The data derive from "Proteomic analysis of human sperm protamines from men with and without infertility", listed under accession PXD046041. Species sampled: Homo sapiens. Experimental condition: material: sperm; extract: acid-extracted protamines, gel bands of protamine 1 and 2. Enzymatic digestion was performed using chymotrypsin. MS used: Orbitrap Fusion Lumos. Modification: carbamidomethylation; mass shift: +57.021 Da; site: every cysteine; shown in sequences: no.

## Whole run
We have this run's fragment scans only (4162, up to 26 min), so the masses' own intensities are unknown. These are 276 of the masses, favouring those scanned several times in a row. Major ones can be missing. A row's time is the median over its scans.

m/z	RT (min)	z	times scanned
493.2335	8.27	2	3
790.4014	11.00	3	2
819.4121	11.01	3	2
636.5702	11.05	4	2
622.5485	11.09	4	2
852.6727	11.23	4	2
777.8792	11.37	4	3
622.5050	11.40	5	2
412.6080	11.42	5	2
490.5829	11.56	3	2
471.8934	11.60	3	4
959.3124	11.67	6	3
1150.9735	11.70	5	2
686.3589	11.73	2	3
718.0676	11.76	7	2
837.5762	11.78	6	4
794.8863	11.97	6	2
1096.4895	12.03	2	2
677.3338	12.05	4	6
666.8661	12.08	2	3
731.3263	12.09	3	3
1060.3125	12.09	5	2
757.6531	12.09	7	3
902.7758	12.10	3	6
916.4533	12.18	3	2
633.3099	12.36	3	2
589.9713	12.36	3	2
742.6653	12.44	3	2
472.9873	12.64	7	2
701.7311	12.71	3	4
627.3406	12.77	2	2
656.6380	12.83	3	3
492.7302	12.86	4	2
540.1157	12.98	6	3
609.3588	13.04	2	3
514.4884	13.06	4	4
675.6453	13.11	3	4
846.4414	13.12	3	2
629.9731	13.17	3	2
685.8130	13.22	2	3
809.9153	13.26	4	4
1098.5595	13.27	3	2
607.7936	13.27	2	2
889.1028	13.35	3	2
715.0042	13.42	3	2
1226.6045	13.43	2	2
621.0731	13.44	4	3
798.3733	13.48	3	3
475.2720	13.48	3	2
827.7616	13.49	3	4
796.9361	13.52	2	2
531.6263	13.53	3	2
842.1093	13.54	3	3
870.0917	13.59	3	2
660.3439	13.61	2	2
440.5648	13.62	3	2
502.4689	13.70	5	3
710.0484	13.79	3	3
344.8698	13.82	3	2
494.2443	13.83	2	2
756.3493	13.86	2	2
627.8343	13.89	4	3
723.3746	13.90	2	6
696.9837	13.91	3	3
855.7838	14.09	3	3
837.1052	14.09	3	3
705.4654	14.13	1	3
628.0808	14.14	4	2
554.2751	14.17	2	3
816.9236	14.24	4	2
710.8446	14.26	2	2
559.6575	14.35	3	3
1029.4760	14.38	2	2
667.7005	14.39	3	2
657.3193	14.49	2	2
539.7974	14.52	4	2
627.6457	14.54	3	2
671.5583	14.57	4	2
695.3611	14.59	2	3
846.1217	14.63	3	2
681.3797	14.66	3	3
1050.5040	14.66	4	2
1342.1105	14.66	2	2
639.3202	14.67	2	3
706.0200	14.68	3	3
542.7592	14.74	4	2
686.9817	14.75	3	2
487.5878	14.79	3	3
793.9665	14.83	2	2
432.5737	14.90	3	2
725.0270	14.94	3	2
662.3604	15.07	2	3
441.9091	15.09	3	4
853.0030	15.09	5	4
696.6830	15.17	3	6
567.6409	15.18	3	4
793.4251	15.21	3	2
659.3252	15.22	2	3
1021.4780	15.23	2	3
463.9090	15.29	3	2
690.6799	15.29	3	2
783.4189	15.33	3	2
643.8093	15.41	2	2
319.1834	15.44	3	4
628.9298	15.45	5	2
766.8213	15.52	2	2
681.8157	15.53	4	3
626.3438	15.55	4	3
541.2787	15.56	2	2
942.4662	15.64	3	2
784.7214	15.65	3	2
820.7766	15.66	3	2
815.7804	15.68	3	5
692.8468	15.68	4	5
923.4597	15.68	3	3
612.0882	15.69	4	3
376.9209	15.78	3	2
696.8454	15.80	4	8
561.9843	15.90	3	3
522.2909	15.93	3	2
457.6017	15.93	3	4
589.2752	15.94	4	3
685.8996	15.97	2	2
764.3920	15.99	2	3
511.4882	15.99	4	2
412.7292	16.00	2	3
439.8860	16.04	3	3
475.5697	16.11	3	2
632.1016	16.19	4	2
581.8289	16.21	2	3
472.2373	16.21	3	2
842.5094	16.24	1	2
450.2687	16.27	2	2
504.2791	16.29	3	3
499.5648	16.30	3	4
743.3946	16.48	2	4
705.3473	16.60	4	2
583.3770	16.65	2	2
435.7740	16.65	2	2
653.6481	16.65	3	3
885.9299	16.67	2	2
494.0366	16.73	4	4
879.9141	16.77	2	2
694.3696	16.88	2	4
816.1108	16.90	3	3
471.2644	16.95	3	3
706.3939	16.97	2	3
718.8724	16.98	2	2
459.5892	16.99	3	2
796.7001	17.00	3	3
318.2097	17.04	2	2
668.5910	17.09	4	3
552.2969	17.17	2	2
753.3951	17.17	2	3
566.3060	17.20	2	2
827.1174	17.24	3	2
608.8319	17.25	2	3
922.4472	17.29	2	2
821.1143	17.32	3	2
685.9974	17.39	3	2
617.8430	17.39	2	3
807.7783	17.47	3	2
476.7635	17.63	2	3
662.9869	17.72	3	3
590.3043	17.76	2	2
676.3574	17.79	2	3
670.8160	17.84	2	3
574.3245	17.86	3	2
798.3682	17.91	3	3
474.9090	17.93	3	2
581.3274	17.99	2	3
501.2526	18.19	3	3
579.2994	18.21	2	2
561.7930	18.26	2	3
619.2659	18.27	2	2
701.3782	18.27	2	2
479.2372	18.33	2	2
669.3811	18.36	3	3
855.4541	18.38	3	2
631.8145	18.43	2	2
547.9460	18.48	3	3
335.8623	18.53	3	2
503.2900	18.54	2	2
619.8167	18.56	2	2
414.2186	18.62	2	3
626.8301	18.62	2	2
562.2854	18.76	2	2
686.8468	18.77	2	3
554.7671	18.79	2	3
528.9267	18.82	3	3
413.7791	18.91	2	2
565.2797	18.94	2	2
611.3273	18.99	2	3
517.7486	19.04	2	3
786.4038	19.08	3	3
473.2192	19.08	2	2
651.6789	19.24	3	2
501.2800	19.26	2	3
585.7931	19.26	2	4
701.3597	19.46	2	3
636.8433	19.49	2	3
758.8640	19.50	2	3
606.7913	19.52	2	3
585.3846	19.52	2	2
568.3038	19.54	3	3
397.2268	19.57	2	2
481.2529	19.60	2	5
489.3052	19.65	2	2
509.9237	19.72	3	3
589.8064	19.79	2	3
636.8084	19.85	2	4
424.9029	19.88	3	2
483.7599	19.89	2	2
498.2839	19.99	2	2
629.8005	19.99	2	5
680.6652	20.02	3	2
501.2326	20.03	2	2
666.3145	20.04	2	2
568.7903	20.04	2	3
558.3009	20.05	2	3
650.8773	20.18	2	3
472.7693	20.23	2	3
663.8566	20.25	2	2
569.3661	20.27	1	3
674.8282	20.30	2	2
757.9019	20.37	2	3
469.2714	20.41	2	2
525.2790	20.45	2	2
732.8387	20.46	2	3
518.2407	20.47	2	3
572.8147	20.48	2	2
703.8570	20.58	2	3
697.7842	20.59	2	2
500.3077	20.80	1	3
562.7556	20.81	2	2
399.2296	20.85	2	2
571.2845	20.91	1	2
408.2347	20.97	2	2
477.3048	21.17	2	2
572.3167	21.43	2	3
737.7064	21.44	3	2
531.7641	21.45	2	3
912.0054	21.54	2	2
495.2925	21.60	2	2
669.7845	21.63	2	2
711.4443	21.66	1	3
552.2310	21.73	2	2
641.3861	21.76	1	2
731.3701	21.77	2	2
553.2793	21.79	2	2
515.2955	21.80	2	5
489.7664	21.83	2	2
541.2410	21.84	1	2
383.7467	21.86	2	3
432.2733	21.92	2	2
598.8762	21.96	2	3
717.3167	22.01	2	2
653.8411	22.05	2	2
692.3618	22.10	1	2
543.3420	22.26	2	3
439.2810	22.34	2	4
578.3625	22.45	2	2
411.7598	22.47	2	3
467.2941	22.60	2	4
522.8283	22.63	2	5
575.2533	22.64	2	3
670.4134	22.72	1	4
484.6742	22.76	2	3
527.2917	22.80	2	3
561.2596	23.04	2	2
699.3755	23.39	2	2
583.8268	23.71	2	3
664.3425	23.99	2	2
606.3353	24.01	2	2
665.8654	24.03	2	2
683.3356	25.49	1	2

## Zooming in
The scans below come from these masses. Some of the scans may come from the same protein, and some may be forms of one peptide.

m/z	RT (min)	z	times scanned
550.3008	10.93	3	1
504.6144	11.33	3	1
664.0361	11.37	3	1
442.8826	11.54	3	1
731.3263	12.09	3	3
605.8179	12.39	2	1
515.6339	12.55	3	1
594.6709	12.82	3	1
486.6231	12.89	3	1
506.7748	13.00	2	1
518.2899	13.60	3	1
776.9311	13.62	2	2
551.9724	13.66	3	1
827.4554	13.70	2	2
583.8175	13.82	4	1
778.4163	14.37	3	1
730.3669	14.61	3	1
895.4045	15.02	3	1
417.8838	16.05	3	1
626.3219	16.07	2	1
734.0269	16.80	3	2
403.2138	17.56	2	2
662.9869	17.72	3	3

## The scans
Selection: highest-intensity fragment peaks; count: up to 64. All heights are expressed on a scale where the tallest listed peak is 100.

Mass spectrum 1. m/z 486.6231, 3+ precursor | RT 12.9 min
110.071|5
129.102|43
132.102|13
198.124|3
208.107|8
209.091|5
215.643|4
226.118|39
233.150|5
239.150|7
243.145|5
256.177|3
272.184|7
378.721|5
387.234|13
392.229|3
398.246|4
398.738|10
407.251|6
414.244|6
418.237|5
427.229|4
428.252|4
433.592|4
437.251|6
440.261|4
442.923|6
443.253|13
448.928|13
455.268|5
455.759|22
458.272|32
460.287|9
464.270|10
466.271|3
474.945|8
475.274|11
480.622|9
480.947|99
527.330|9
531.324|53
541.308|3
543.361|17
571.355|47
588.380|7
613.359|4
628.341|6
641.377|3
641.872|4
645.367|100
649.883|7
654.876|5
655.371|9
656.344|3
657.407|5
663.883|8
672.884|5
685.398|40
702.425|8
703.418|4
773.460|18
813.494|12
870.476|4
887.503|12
Fragment matches:
132.102	y(1) +L
233.150	y(2) +T
460.287	y(4) +RA
531.324	y(5) +A
645.367	y(6) +N
773.460	y(7) +K
387.234	y(7)^2
887.503	y(8) +N
256.177	b(2) +VR
458.272	b(4) +TT
571.355	b(5) +I
685.398	b(6) +N
813.494	b(7) +K
407.251	b(7)^2
464.270	b(8)^2 +N
613.359	b(11)^2 +ARA
663.883	b(12)^2 +T
628.341	y(6)-NH3
378.721	y(7)-NH3^2
870.476	y(8)-NH3
239.150	b(2)-NH3
440.261	b(4)-H2O
398.246	b(7)-H2O^2
398.738	b(7)-NH3^2
455.268	b(8)-H2O^2
455.759	b(8)-NH3^2
654.876	b(12)-H2O^2
655.371	b(12)-NH3^2
543.361	a(5)
657.407	a(6)
480.622	precursor-H2O^3
480.947	precursor-NH3^3
243.145	internal NK
Possible identities:
#1 VRTTINKNARATL: 99%

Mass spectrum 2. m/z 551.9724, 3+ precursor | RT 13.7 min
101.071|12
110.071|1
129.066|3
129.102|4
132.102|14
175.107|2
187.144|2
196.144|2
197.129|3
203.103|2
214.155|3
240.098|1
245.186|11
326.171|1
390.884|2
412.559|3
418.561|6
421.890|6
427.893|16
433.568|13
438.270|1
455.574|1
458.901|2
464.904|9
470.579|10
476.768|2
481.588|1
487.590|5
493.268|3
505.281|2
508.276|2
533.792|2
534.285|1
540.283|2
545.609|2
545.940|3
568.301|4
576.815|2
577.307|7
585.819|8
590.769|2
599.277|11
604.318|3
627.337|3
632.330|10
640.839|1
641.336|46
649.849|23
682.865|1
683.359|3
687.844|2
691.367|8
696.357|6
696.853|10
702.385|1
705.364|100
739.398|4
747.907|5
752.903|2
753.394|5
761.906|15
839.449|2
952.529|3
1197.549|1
Fragment matches:
132.102	y(1) +L
245.186	y(2) +L
203.103	b(2) +TT
702.385	b(6)
839.449	b(7) +H
952.529	b(8) +L
476.768	b(8)^2
505.281	b(9)^2 +G
533.792	b(10)^2 +G
577.307	b(11)^2 +S
641.336	b(12)^2 +Q
705.364	b(13)^2 +Q
761.906	b(14)^2 +L
627.337	y(6)-H2O
568.301	b(11)-H2O^2
632.330	b(12)-H2O^2
696.357	b(13)-H2O^2
696.853	b(13)-NH3^2
752.903	b(14)-H2O^2
753.394	b(14)-NH3^2
175.107	a(2)
101.071	imm. Q
110.071	imm. H
Possible identities:
#1 TTKSQRHLGGSQQLL: 99%

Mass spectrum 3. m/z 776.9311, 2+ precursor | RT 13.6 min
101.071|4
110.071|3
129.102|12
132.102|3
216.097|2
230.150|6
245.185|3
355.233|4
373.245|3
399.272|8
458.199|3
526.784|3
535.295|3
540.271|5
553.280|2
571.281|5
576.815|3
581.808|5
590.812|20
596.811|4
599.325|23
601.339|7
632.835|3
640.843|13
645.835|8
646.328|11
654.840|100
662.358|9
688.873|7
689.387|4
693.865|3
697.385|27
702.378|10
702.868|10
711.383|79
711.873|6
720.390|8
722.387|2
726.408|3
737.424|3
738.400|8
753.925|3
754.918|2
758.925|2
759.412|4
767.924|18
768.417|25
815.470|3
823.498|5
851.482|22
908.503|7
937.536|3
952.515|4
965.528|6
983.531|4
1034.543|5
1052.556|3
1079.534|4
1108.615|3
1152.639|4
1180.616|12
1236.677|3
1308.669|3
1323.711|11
Compared with scan 2, this peptide measures about 101.05 Da lighter. Shared peaks include that scan's y(1) and y(2). Moved by the same mass, divided by the ion's charge: scan 2's b(6) to 601.339 (b(5) here), b(7) to 738.400 (b(6) here), b(8) to 851.482 (b(7) here), b(11)^2 to 526.784 (b(10)^2 here), b(12)^2 to 590.812 (b(11)^2 here).
Fragment matches:
132.102	y(1) +L
245.185	y(2) +L
373.245	y(3) +Q
702.378	y(7)
815.470	y(8) +L
952.515	y(9) +H
1108.615	y(10) +R
1236.677	y(11) +Q
1323.711	y(12) +S
662.358	y(12)^2
726.408	y(13)^2 +K
230.150	b(2) +TK
601.339	b(5) +SQR
738.400	b(6) +H
851.482	b(7) +L
908.503	b(8) +G
965.528	b(9) +G
1052.556	b(10) +S
526.784	b(10)^2
1180.616	b(11) +Q
590.812	b(11)^2
1308.669	b(12) +Q
654.840	b(12)^2
711.383	b(13)^2 +L
355.233	y(3)-H2O
720.390	b(6)-H2O
1034.543	b(10)-H2O
581.808	b(11)-H2O^2
645.835	b(12)-H2O^2
646.328	b(12)-NH3^2
702.868	b(13)-NH3^2
937.536	a(9)
767.924	precursor-H2O^2
768.417	precursor-NH3^2
216.097	internal SQ
101.071	imm. Q
110.071	imm. H
Possible identities:
#1 TKSQRHLGGSQQLL: 99%

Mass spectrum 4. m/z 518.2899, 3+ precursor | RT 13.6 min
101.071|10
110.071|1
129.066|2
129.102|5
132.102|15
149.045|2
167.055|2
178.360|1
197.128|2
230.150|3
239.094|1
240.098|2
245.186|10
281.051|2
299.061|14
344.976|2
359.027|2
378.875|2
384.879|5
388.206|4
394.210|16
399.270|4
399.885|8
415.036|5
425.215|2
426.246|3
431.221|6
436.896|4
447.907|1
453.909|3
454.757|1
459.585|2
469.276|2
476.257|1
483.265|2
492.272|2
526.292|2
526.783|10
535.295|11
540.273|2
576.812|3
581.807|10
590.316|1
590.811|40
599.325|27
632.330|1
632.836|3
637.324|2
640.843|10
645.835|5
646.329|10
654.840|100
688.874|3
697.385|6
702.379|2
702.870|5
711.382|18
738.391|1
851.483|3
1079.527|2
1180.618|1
The same neutral mass as scan 3, at another charge and at about the same time. Shared peaks include that scan's b(10)^2, b(11), b(11)^2, b(12)^2, b(13)^2, y(1), y(2) and y(7).
Fragment matches:
132.102	y(1) +L
245.186	y(2) +L
702.379	y(7)
230.150	b(2) +TK
851.483	b(7)
426.246	b(7)^2
454.757	b(8)^2 +G
483.265	b(9)^2 +G
526.783	b(10)^2 +S
1180.618	b(11) +Q
590.811	b(11)^2
654.840	b(12)^2 +Q
711.382	b(13)^2 +L
581.807	b(11)-H2O^2
645.835	b(12)-H2O^2
646.329	b(12)-NH3^2
702.870	b(13)-NH3^2
101.071	imm. Q
110.071	imm. H
Possible identities:
#1 TKSQRHLGGSQQLL: 99%

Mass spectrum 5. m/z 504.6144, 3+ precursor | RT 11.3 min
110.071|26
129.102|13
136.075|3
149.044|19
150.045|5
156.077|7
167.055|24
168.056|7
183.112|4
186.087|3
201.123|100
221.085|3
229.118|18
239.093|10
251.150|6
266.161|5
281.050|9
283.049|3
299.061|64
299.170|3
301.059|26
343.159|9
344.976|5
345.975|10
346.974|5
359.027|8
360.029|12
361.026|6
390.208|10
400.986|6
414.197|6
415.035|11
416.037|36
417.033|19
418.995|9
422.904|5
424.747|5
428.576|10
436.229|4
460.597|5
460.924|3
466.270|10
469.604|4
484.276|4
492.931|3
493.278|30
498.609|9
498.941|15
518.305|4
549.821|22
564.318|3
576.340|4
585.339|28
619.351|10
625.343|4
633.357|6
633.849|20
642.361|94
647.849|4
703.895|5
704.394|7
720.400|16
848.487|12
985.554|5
Fragment matches:
390.208	y(3) +SQR
518.305	y(4) +K
619.351	y(5) +T
720.400	y(6) +T
848.487	y(7) +K
424.747	y(7)^2
985.554	y(8) +H
493.278	y(8)^2
549.821	y(9)^2 +L
585.339	y(10)^2 +A
642.361	y(11)^2 +N
428.576	y(11)^3
466.270	y(12)^3 +L
229.118	b(2) +DL
343.159	b(3) +N
414.197	b(4) +A
484.276	y(8)-H2O^2
576.340	y(10)-H2O^2
633.357	y(11)-H2O^2
633.849	y(11)-NH3^2
201.123	a(2)
498.609	precursor-H2O^3
498.941	precursor-NH3^3
186.087	internal NA
251.150	internal LH
266.161	internal HK
299.170	internal LNA
436.229	internal NALH
110.071	imm. H
Possible identities:
#1 DLNALHKTTKSQR: 99%

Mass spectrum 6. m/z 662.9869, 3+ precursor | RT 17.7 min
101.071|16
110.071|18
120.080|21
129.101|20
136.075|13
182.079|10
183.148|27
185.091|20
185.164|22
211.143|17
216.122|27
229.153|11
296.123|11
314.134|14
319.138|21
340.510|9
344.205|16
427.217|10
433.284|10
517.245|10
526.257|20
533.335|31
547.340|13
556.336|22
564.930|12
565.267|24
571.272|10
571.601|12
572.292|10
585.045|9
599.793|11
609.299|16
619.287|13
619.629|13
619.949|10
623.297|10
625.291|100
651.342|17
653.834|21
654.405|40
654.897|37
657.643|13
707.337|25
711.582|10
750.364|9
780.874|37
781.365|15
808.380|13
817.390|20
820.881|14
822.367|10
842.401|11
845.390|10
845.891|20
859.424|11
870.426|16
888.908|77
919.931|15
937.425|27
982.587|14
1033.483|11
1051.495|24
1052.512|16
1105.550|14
Fragment matches:
182.079	y(1) +Y
319.138	y(2) +H
817.390	y(7)
1051.495	y(9) +PH
526.257	y(9)^2
599.793	y(10)^2 +F
707.337	y(12)^2 +SQ
780.874	y(13)^2 +F
845.390	y(14)^2 +E
888.908	y(15)^2 +S
937.425	y(16)^2 +P
625.291	y(16)^3
211.143	b(2) +LP
427.217	b(4) +SE
1033.483	b(9)
183.148	a(2)
296.123	internal PSE-H2O
314.134	internal PSE
101.071	imm. Q
110.071	imm. H
120.080	imm. F
136.075	imm. Y
845.891	y(14)^2 isotope
Possible identities:
#1 LPSEFSQFPHGQKGQHY: 99%

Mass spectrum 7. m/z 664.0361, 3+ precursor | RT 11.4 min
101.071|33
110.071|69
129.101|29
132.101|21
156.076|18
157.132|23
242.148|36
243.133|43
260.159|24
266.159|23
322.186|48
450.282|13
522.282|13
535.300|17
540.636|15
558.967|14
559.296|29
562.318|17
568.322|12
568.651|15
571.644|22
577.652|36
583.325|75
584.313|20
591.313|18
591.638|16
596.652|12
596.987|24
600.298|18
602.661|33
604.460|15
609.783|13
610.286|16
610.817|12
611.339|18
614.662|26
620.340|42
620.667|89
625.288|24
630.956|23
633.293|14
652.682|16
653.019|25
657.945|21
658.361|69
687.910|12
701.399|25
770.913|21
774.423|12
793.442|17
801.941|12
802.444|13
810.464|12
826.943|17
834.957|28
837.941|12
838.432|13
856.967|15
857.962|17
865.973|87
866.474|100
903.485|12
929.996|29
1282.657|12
Fragment matches:
132.101	y(1) +L
260.159	y(2) +Q
770.913	y(14)^2
834.957	y(15)^2 +K
903.485	y(16)^2 +H
602.661	y(16)^3
322.186	b(3) +ALH
450.282	b(4) +K
701.399	b(12)^2
801.941	b(15)^2 +GGS
865.973	b(16)^2 +Q
929.996	b(17)^2 +Q
242.148	y(2)-H2O
243.133	y(2)-NH3
793.442	b(15)-NH3^2
856.967	b(16)-H2O^2
157.132	a(2)
658.361	precursor-NH3^3
101.071	imm. Q
110.071	imm. H
802.444	b(15)^2 isotope
866.474	b(16)^2 isotope
Possible identities:
#1 ALHKTTKSQRHLGGSQQL: 90%

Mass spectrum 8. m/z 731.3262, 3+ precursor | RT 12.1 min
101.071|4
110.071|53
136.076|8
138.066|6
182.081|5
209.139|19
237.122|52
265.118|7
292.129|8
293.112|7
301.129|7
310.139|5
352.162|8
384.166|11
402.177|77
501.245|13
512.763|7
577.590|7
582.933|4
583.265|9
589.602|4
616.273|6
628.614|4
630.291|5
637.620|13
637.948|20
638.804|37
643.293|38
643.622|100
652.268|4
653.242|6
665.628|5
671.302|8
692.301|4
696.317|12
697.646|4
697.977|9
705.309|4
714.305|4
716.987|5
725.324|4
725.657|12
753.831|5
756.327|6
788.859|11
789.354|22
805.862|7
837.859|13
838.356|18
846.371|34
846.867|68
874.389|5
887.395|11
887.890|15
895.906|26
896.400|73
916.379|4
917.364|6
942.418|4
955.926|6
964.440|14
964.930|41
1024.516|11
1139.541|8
Fragment matches:
182.081	y(1) +Y
310.139	y(2) +Q
1024.516	y(8)
512.763	y(8)^2
1139.541	y(9) +D
638.804	y(10)^2 +H
696.317	y(11)^2 +D
788.859	y(13)^2 +AN
846.371	y(14)^2 +D
895.906	y(15)^2 +V
964.440	y(16)^2 +H
643.293	y(16)^3
697.646	y(17)^3 +Y
265.118	b(2) +TY
402.177	b(3) +H
501.245	b(4) +V
616.273	b(5) +D
916.379	b(8) +AND
292.129	y(2)-H2O
293.112	y(2)-NH3
630.291	y(10)-NH3^2
837.859	y(14)-NH3^2
887.395	y(15)-NH3^2
955.926	y(16)-NH3^2
384.166	b(3)-H2O
237.122	a(2)
725.324	precursor-H2O^3
725.657	precursor-NH3^3
301.129	internal YH
352.162	internal HVD
101.071	imm. Q
110.071	imm. H
136.076	imm. Y
697.977	y(17)^3 isotope
789.354	y(13)^2 isotope
838.356	y(14)-NH3^2 isotope
846.867	y(14)^2 isotope
887.890	y(15)-NH3^2 isotope
Possible identities:
#1 TYHVDANDHDQSRKSQQY: 90%

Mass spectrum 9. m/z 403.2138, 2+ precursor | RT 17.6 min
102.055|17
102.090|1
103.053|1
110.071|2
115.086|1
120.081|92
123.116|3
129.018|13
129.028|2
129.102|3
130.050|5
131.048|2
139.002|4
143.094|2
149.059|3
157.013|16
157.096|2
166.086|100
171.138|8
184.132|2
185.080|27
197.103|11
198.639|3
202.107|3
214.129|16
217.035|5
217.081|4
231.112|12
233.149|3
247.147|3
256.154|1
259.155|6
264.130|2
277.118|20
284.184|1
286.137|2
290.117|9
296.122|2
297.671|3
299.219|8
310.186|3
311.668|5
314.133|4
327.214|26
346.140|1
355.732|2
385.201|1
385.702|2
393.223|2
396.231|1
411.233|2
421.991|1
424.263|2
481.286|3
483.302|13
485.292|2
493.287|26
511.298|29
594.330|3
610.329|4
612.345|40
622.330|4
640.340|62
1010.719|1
Fragment matches:
166.086	y(1) +F
214.129	b(2) +GR
327.214	b(3) +L
424.263	b(4) +P
511.298	b(5) +S
256.154	b(5)^2
640.340	b(6) +E
277.118	y(2)-H2O
197.103	b(2)-NH3
310.186	b(3)-NH3
493.287	b(5)-H2O
247.147	b(5)-H2O^2
622.330	b(6)-H2O
311.668	b(6)-H2O^2
299.219	a(3)
483.302	a(5)
612.345	a(6)
217.081	internal SE
296.122	internal PSE-H2O
314.133	internal PSE
102.055	imm. E
120.081	imm. F
Possible identities:
#1 GRLPSEF: 99%

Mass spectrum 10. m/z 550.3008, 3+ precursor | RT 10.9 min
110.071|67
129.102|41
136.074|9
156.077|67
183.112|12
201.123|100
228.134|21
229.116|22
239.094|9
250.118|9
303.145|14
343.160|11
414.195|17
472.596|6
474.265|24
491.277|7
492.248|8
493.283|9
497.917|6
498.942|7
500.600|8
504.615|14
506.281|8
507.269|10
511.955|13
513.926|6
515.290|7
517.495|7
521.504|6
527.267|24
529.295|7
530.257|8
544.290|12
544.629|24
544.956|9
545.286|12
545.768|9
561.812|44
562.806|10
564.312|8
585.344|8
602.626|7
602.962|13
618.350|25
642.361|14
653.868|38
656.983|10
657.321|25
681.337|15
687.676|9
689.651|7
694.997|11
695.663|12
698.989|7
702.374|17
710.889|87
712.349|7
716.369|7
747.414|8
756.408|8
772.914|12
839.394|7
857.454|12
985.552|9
Against scan 5, the neutral mass is about 137.06 Da heavier. Recurring here: that scan's b(2), b(3) and b(4). Moved by the same mass, divided by the ion's charge: scan 5's y(3) to 527.267 (y(4) here), y(5) to 756.408 (y(6) here), y(6) to 857.454 (y(7) here), y(7) to 985.552 (y(8) here), y(7)^2 to 493.283 (y(8)^2 here).
Fragment matches:
156.077	y(1) +H
527.267	y(4) +SQR
756.408	y(6) +TK
857.454	y(7) +T
985.552	y(8) +K
493.283	y(8)^2
618.350	y(10)^2 +LH
653.868	y(11)^2 +A
710.889	y(12)^2 +N
474.265	y(12)^3
511.955	y(13)^3 +L
229.116	b(2) +DL
343.160	b(3) +N
414.195	b(4) +A
561.812	b(10)^2
747.414	b(13)^2 +SQR
702.374	y(12)-NH3^2
201.123	a(2)
544.290	precursor-H2O^3
544.629	precursor-NH3^3
228.134	internal LN
110.071	imm. H
Possible identities:
#1 DLNALHKTTKSQRH: 99%

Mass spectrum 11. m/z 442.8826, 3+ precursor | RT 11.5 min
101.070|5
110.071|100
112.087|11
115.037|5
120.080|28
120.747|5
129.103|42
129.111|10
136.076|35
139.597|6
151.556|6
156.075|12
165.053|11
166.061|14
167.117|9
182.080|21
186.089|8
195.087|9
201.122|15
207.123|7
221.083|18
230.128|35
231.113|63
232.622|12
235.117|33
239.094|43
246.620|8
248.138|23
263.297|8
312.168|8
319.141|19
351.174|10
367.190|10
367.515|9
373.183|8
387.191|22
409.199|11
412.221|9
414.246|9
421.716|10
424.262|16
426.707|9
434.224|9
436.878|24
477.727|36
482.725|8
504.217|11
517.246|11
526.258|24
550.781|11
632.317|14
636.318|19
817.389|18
Against scan 6, this peptide measures about 660.31 Da lighter. Shared peaks include that scan's y(1), y(2), y(7) and y(9)^2.
Fragment matches:
182.080	y(1) +Y
319.141	y(2) +H
504.217	y(4) +GQ
632.317	y(5) +K
817.389	y(7) +GQ
409.199	y(7)^2
477.727	y(8)^2 +H
526.258	y(9)^2 +P
351.174	y(9)^3
373.183	b(3) +QFP
246.620	b(4)-H2O^2
101.070	a(1)
248.138	a(2)
436.878	precursor-H2O^3
195.087	internal HG
207.123	internal PH-CO
235.117	internal PH
110.071	imm. H
120.080	imm. F
136.076	imm. Y
Possible identities:
#1 QFPHGQKGQHY: 99%

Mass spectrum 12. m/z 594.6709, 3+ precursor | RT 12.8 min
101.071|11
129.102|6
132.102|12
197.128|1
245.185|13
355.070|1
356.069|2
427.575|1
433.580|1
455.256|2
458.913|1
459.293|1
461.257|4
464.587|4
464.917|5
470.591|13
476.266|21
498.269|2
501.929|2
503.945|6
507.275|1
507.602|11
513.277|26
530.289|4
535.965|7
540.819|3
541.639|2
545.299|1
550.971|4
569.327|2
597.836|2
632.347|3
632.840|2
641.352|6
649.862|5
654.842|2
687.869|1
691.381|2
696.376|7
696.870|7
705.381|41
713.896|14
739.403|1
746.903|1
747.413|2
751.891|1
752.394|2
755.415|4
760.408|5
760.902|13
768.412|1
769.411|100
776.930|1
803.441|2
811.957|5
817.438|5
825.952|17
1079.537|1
Compared with scan 2, the neutral mass is about 128.10 Da heavier. Recurring here: that scan's y(1) and y(2). Moved by the same mass, divided by the ion's charge: scan 2's b(8)^2 to 540.819 (b(9)^2 here), b(9)^2 to 569.327 (b(10)^2 here), b(10)^2 to 597.836 (b(11)^2 here), b(11)^2 to 641.352 (b(12)^2 here), b(12)^2 to 705.381 (b(13)^2 here).
Fragment matches:
132.102	y(1) +L
245.185	y(2) +L
776.930	y(14)^2
459.293	b(4)
540.819	b(9)^2
569.327	b(10)^2 +G
597.836	b(11)^2 +G
641.352	b(12)^2 +S
705.381	b(13)^2 +Q
769.411	b(14)^2 +Q
825.952	b(15)^2 +L
768.412	y(14)-NH3^2
632.347	b(12)-H2O^2
632.840	b(12)-NH3^2
696.376	b(13)-H2O^2
696.870	b(13)-NH3^2
760.408	b(14)-H2O^2
760.902	b(14)-NH3^2
817.438	b(15)-NH3^2
101.071	imm. Q
Possible identities:
#1 KTTKSQRHLGGSQQLL: 99%

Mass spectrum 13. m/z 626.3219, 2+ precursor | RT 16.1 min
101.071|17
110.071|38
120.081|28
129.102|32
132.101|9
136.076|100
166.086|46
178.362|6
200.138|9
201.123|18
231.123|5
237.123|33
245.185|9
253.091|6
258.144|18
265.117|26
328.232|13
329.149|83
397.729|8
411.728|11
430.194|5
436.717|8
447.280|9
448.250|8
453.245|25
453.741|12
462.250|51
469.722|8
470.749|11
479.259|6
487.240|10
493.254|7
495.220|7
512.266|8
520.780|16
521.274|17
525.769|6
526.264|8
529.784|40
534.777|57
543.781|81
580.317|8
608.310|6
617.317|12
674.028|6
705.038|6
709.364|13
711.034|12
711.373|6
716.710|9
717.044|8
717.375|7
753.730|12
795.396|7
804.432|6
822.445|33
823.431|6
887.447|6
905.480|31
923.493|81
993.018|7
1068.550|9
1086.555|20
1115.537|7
Fragment matches:
166.086	y(1) +F
329.149	y(2) +Y
430.194	y(3) +T
200.138	b(2) +KA
328.232	b(3) +K
580.317	b(5) +HD
709.364	b(6) +E
822.445	b(7) +L
411.728	b(7)^2
923.493	b(8) +T
462.250	b(8)^2
1086.555	b(9) +Y
543.781	b(9)^2
447.280	b(4)-H2O
804.432	b(7)-H2O
905.480	b(8)-H2O
453.245	b(8)-H2O^2
453.741	b(8)-NH3^2
1068.550	b(9)-H2O
534.777	b(9)-H2O^2
617.317	precursor-H2O^2
237.123	internal TY-CO
253.091	internal HD
265.117	internal TY
495.220	internal HDEL
110.071	imm. H
120.081	imm. F
136.076	imm. Y
Possible identities:
#1 KAKHDELTYF: 99%

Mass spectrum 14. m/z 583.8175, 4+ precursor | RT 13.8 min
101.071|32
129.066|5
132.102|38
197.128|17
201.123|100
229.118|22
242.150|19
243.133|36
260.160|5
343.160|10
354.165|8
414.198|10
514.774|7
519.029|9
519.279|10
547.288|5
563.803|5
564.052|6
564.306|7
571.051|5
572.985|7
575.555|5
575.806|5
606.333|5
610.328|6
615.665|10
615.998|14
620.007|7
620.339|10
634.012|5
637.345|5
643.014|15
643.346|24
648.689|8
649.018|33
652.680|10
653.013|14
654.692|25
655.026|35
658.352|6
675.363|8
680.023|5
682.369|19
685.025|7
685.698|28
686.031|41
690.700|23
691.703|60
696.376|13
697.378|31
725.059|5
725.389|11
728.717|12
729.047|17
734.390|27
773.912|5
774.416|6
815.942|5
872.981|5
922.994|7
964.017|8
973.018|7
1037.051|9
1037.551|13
Against scan 7, the neutral mass is about 342.15 Da heavier. Recurring here: that scan's y(1) and y(2). Shifted by that mass, divided by the ion's charge: that scan's b(15)^2 to 973.018 (b(18)^2 here), b(16)^2 to 1037.051 (b(19)^2 here).
Fragment matches:
132.102	y(1) +L
260.160	y(2) +Q
229.118	b(2) +DL
343.160	b(3) +N
414.198	b(4) +A
815.942	b(14)^2
620.007	b(17)^3 +LGG
973.018	b(18)^2 +S
649.018	b(18)^3
1037.051	b(19)^2 +Q
691.703	b(19)^3
734.390	b(20)^3 +Q
242.150	y(2)-H2O
243.133	y(2)-NH3
964.017	b(18)-H2O^2
201.123	a(2)
101.071	imm. Q
620.339	b(17)^3 isotope
1037.551	b(19)^2 isotope
Possible identities:
#1 DLNALHKTTKSQRHLGGSQQL: 90%

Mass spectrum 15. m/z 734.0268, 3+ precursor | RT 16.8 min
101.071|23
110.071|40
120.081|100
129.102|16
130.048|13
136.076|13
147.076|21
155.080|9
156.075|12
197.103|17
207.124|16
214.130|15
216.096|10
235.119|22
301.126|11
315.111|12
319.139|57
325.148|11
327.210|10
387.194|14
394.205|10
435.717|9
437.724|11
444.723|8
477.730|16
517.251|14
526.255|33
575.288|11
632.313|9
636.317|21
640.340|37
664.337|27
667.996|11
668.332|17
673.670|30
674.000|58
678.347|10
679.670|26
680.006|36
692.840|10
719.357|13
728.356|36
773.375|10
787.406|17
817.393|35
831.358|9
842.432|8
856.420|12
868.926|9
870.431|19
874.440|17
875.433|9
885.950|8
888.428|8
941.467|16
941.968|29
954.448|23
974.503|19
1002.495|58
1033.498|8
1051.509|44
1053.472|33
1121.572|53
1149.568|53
Compared with scan 6, this peptide measures about 213.12 Da heavier. Recurring here: scan 6's y(2), y(7), y(9) and y(9)^2. Moved by the same mass: scan 6's b(4) to 640.340 (b(6) here).
Fragment matches:
319.139	y(2) +HY
632.313	y(5) +KGQ
817.393	y(7) +GQ
954.448	y(8) +H
477.730	y(8)^2
1051.509	y(9) +P
526.255	y(9)^2
214.130	b(2) +GR
327.210	b(3) +L
640.340	b(6) +PSE
787.406	b(7) +F
394.205	b(7)^2
874.440	b(8) +S
437.724	b(8)^2
1002.495	b(9) +Q
1149.568	b(10) +F
575.288	b(10)^2
941.467	b(17)^2
301.126	y(2)-H2O
197.103	b(2)-NH3
856.420	b(8)-H2O
868.926	b(16)-NH3^2
974.503	a(9)
1121.572	a(10)
728.356	precursor-NH3^3
207.124	internal PH-CO
216.096	internal SQ
235.119	internal PH
101.071	imm. Q
110.071	imm. H
120.081	imm. F
136.076	imm. Y
941.968	b(17)^2 isotope
Possible identities:
#1 GRLPSEFSQFPHGQKGQHY: 99%

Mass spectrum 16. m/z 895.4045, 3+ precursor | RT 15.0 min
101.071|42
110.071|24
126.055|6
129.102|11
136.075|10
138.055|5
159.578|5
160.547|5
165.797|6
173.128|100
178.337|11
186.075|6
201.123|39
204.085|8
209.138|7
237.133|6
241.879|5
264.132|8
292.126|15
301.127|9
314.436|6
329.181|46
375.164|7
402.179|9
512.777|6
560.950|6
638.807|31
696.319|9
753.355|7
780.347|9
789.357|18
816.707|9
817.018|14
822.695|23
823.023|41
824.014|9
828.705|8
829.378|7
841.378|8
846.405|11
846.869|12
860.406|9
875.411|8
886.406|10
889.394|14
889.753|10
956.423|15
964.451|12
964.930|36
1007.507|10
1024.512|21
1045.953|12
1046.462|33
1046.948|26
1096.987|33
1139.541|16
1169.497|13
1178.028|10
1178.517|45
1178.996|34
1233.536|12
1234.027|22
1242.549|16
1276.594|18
Relative to scan 8, the neutral mass is about 492.23 Da heavier. The peaks in common include scan 8's y(8), y(9), y(10)^2 and y(11)^2.
Fragment matches:
1024.512	y(8)
1139.541	y(9) +D
1276.594	y(10) +H
638.807	y(10)^2
696.319	y(11)^2 +D
789.357	y(13)^2 +AN(deam)
846.869	y(14)^2 +D
964.930	y(16)^2 +HV
1046.462	y(17)^2 +Y
1096.987	y(18)^2 +T
1178.517	y(19)^2 +Y
1242.549	y(20)^2 +Q
828.705	y(20)^3
201.123	b(2) +SI
329.181	b(3) +Q
1007.507	y(8)-NH3
780.347	y(13)-H2O^2
956.423	y(16)-NH3^2
1169.497	y(19)-H2O^2
1233.536	y(20)-H2O^2
1234.027	y(20)-NH3^2
875.411	b(7)-H2O
173.128	a(2)
889.394	precursor-H2O^3
209.138	internal HV-CO
237.133	internal HV
402.179	internal TYH
101.071	imm. Q
110.071	imm. H
136.075	imm. Y
Possible identities:
#1 SIQYTYHVDAN(deam)DHDQSRKSQQY: 95%

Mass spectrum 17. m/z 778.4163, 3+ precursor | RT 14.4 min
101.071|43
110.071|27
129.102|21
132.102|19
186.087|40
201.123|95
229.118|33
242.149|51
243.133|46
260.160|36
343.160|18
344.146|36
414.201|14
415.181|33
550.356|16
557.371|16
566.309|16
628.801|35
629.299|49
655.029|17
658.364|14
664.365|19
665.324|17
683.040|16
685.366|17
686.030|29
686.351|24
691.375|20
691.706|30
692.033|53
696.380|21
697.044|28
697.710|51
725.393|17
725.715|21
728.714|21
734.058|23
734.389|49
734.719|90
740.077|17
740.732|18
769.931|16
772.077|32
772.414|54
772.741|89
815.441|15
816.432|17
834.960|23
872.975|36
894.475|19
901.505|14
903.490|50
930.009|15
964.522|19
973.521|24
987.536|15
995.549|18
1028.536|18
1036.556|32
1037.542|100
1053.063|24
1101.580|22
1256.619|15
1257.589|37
Relative to scan 14, this peptide measures about 0.99 Da heavier. The peaks in common include that scan's b(2), y(1) and y(2). Shifted by that mass, divided by the ion's charge: scan 14's b(3) to 344.146, b(4) to 415.181, b(14)^2 to 816.432, b(18)^2 to 973.521, b(19)^2 to 1037.542.
Fragment matches:
132.102	y(1) +L
260.160	y(2) +Q
995.549	y(9)
834.960	y(15)^2
903.490	y(16)^2 +H
1053.063	y(19)^2 +N(deam)AL
740.077	y(20)^3 +L
229.118	b(2) +DL
344.146	b(3) +N(deam)
415.181	b(4) +A
665.324	b(6) +LH
894.475	b(8) +KT
816.432	b(14)^2
872.975	b(15)^2 +L
930.009	b(17)^2 +GG
973.521	b(18)^2 +S
1037.542	b(19)^2 +Q
1101.580	b(20)^2 +Q
242.149	y(2)-H2O
243.133	y(2)-NH3
964.522	b(18)-H2O^2
1028.536	b(19)-H2O^2
201.123	a(2)
772.414	precursor-H2O^3
772.741	precursor-NH3^3
101.071	imm. Q
110.071	imm. H
Possible identities:
#1 DLN(deam)ALHKTTKSQRHLGGSQQL: 98%

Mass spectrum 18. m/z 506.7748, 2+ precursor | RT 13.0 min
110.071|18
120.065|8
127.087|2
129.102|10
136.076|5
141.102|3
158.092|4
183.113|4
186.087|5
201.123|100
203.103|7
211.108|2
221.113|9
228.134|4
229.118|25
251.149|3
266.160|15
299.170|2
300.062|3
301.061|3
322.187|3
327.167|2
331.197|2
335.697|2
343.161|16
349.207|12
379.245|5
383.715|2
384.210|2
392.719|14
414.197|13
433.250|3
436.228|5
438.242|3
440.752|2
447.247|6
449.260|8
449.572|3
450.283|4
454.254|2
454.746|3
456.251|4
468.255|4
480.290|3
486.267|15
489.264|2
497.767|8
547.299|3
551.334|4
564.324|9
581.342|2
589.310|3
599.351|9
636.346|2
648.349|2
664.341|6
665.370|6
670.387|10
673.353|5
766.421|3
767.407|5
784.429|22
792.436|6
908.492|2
Against scan 5, the neutral mass is about 499.29 Da lighter. Recurring here: that scan's b(2), b(3) and b(4). Shifted by that mass, divided by the ion's charge: scan 5's y(5) to 120.065 (y(1) here), y(6) to 221.113 (y(2) here), y(7) to 349.207 (y(3) here), y(8) to 486.267 (y(4) here), y(10)^2 to 335.697 (y(6)^2 here).
Fragment matches:
120.065	y(1) +T
221.113	y(2) +T
349.207	y(3) +K
486.267	y(4) +H
599.351	y(5) +L
670.387	y(6) +A
335.697	y(6)^2
784.429	y(7) +N
392.719	y(7)^2
449.260	y(8)^2 +L
229.118	b(2) +DL
343.161	b(3) +N
414.197	b(4) +A
664.341	b(6) +LH
792.436	b(7) +K
447.247	b(8)^2 +T
203.103	y(2)-H2O
331.197	y(3)-H2O
468.255	y(4)-H2O
581.342	y(5)-H2O
766.421	y(7)-H2O
767.407	y(7)-NH3
383.715	y(7)-H2O^2
440.752	y(8)-NH3^2
211.108	b(2)-H2O
438.242	b(8)-H2O^2
201.123	a(2)
636.346	a(6)
497.767	precursor-H2O^2
158.092	internal NA-CO
186.087	internal NA
228.134	internal LN
251.149	internal LH
266.160	internal HK
299.170	internal LNA
322.187	internal ALH
379.245	internal LHK
436.228	internal NALH
450.283	internal ALHK
480.290	internal LHKT
110.071	imm. H
Possible identities:
#1 DLNALHKTT: 99%

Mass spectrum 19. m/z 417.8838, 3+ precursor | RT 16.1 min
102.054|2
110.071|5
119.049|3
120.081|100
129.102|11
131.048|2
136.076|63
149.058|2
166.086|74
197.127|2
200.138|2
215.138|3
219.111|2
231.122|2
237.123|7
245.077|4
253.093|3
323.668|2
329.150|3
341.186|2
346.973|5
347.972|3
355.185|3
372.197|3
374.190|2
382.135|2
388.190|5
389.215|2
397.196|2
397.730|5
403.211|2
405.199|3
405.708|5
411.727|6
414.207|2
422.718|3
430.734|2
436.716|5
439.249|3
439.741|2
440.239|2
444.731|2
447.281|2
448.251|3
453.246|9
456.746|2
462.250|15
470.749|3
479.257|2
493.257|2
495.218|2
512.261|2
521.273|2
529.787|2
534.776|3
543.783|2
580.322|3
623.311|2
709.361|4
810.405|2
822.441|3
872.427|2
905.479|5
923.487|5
The same neutral mass as scan 13, in a different charge state and at about the same time. Recurring here: scan 13's b(6), b(7), b(7)^2, b(8), b(8)^2, b(9)^2, y(1) and y(2).
Fragment matches:
166.086	y(1) +F
329.150	y(2) +Y
200.138	b(2) +KA
580.322	b(5) +KHD
709.361	b(6) +E
355.185	b(6)^2
822.441	b(7) +L
411.727	b(7)^2
923.487	b(8) +T
462.250	b(8)^2
543.783	b(9)^2 +Y
447.281	b(4)-H2O
403.211	b(7)-NH3^2
905.479	b(8)-H2O
453.246	b(8)-H2O^2
534.776	b(9)-H2O^2
197.127	internal LT-H2O
215.138	internal LT
245.077	internal DE
253.093	internal HD
382.135	internal HDE
495.218	internal HDEL
102.054	imm. E
110.071	imm. H
120.081	imm. F
136.076	imm. Y
Possible identities:
#1 KAKHDELTYF: 99%

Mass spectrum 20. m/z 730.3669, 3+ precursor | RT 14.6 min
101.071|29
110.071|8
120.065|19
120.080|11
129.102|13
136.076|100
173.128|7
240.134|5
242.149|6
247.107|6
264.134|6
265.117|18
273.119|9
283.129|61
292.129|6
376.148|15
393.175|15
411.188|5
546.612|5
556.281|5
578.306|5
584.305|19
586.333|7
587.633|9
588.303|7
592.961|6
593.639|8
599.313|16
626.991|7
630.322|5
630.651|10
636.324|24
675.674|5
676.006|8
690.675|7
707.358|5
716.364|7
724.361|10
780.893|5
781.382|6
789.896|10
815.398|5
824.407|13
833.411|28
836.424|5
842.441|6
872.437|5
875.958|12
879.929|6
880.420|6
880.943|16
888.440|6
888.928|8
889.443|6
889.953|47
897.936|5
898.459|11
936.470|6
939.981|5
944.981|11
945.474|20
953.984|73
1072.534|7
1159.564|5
Fragment matches:
120.065	y(1) +T
283.129	y(2) +Y
411.188	y(3) +Q
273.119	b(3) +SGQ
586.333	b(6) +KGK
842.441	b(8) +QQ
1072.534	b(10) +TE
1159.564	b(11) +S
716.364	b(14)^2 +KGS
789.896	b(15)^2 +F
833.411	b(16)^2 +S
889.953	b(17)^2 +I
953.984	b(18)^2 +Q
265.117	y(2)-H2O
393.175	y(3)-H2O
707.358	b(14)-H2O^2
780.893	b(15)-H2O^2
781.382	b(15)-NH3^2
824.407	b(16)-H2O^2
880.943	b(17)-H2O^2
944.981	b(18)-H2O^2
945.474	b(18)-NH3^2
724.361	precursor-H2O^3
242.149	internal IQ
264.134	internal QY-CO
292.129	internal QY
101.071	imm. Q
120.080	imm. F
136.076	imm. Y
Possible identities:
#1 SGQKGKQQTESKGSFSIQYT: 99%

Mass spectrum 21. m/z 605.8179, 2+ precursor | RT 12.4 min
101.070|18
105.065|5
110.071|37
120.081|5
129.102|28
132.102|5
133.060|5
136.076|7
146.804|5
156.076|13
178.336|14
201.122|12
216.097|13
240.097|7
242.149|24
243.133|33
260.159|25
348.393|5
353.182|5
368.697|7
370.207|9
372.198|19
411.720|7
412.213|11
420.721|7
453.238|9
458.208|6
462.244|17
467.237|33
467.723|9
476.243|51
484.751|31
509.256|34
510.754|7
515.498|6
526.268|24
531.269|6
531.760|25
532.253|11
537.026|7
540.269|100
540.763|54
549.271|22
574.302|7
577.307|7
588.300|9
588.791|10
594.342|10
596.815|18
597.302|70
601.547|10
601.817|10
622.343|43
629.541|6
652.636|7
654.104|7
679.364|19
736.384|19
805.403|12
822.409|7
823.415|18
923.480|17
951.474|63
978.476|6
Relative to scan 3, this peptide measures about 342.23 Da lighter. The peaks in common include that scan's y(1). Moved by the same mass, divided by the ion's charge: scan 3's b(7) to 509.256 (b(4) here), b(13)^2 to 540.269 (b(10)^2 here).
Fragment matches:
132.102	y(1) +L
260.159	y(2) +Q
216.097	b(2) +SQ
372.198	b(3) +R
509.256	b(4) +H
622.343	b(5) +L
679.364	b(6) +G
736.384	b(7) +G
368.697	b(7)^2
823.415	b(8) +S
412.213	b(8)^2
951.474	b(9) +Q
476.243	b(9)^2
540.269	b(10)^2 +Q
242.149	y(2)-H2O
243.133	y(2)-NH3
370.207	y(3)-H2O
822.409	y(8)-NH3
805.403	b(8)-H2O
467.237	b(9)-H2O^2
467.723	b(9)-NH3^2
531.269	b(10)-H2O^2
531.760	b(10)-NH3^2
594.342	a(5)
923.480	a(9)
596.815	precursor-H2O^2
597.302	precursor-NH3^2
101.070	imm. Q
110.071	imm. H
Possible identities:
#1 SQRHLGGSQQL: 99%

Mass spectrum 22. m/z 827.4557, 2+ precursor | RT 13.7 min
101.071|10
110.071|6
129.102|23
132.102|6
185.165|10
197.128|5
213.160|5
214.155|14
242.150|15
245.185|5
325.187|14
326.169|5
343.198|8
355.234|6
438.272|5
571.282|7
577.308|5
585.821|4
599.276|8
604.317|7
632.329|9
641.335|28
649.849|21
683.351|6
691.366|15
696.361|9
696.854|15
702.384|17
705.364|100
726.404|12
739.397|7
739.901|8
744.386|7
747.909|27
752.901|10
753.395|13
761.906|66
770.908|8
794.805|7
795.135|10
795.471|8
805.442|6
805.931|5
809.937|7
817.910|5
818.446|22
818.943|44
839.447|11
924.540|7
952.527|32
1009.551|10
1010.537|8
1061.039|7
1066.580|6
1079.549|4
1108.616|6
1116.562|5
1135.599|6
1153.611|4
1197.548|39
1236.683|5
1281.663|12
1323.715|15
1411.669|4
Same neutral mass as scan 2, in a different charge state and at about the same time. Shared peaks include that scan's b(7), b(8), b(11)^2, b(12)^2, b(13)^2, b(14)^2, y(1) and y(2).
Fragment matches:
132.102	y(1) +L
245.185	y(2) +L
1108.616	y(10)
1236.683	y(11) +Q
1323.715	y(12) +S
726.404	y(13)^2 +K
702.384	b(6)
839.447	b(7) +H
952.527	b(8) +L
1009.551	b(9) +G
1066.580	b(10) +G
1153.611	b(11) +S
577.308	b(11)^2
1281.663	b(12) +Q
641.335	b(12)^2
705.364	b(13)^2 +Q
761.906	b(14)^2 +L
355.234	y(3)-H2O
1135.599	b(11)-H2O
632.329	b(12)-H2O^2
696.361	b(13)-H2O^2
696.854	b(13)-NH3^2
752.901	b(14)-H2O^2
753.395	b(14)-NH3^2
924.540	a(8)
818.446	precursor-H2O^2
818.943	precursor-NH3^2
214.155	internal QL-CO
242.150	internal QL
101.071	imm. Q
110.071	imm. H
Possible identities:
#1 TTKSQRHLGGSQQLL: 99%

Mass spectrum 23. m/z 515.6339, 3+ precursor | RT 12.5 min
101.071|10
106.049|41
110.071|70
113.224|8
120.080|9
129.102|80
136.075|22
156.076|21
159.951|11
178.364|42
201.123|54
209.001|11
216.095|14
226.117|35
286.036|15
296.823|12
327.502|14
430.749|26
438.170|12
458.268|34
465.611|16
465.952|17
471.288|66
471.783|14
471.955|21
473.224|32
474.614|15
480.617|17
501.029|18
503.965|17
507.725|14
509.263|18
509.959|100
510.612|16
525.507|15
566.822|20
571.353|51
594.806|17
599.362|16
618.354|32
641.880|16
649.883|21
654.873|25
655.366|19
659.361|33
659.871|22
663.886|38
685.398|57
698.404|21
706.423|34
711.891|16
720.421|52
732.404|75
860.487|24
Compared with scan 1, the neutral mass is about 87.03 Da heavier. The peaks in common include scan 1's b(4), b(5), b(6) and b(12)^2. Moved by the same mass, divided by the ion's charge: that scan's y(5) to 618.354 (y(6) here), y(6) to 732.404 (y(7) here), y(7) to 860.487 (y(8) here), y(7)^2 to 430.749 (y(8)^2 here).
Fragment matches:
106.049	y(1) +S
618.354	y(6)
732.404	y(7) +N
860.487	y(8) +K
430.749	y(8)^2
458.268	b(4)
571.353	b(5) +I
685.398	b(6) +N
663.886	b(12)^2
720.421	b(13)^2 +L
201.123	y(2)-H2O
120.080	b(2)-NH3^2
654.873	b(12)-H2O^2
655.366	b(12)-NH3^2
509.959	precursor-NH3^3
Possible identities:
#1 VRTTINKNARATLS: 99%

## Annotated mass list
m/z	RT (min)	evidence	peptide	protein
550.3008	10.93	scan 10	DLNALHKTTKSQRH	SEMG1
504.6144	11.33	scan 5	DLNALHKTTKSQR	SEMG1
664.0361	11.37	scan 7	ALHKTTKSQRHLGGSQQL	SEMG1
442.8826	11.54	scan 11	QFPHGQKGQHY	SEMG1 (or a close relative)
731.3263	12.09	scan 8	TYHVDANDHDQSRKSQQY	SEMG1
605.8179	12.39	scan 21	SQRHLGGSQQL	SEMG1
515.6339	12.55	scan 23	VRTTINKNARATLS	RPL28
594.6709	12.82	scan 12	KTTKSQRHLGGSQQLL	SEMG1
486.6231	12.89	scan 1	VRTTINKNARATL	RPL28
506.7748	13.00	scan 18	DLNALHKTT	SEMG1
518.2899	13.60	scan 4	TKSQRHLGGSQQLL	SEMG1
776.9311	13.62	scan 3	TKSQRHLGGSQQLL	SEMG1
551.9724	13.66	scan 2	TTKSQRHLGGSQQLL	SEMG1
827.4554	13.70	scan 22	TTKSQRHLGGSQQLL	SEMG1
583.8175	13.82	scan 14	DLNALHKTTKSQRHLGGSQQL	SEMG1
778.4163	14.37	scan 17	DLN(deam)ALHKTTKSQRHLGGSQQL	SEMG1
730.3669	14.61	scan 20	SGQKGKQQTESKGSFSIQYT	SEMG1
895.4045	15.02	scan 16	SIQYTYHVDAN(deam)DHDQSRKSQQY	SEMG1
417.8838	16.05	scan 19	KAKHDELTYF	CSTB
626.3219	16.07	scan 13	KAKHDELTYF	CSTB
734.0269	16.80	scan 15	GRLPSEFSQFPHGQKGQHY	SEMG1
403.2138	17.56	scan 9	GRLPSEF	SEMG1
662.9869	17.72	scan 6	LPSEFSQFPHGQKGQHY	SEMG1

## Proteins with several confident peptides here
- Scans 1 and 23: 2 peptides of Large ribosomal subunit protein eL28 (RPL28, P46779). These scans cover residues 78-91 of its 137 residues.
- Scans 2, 3, 4, 5, 6, 7, 8, 9, 10, 11, 12, 14, 15, 16, 17, 18, 20, 21 and 22: 16 peptides of Semenogelin-1 (SEMG1, P04279). These scans cover residues 30-107 of its 462 residues. 1 of the peptides could also come from a close relative.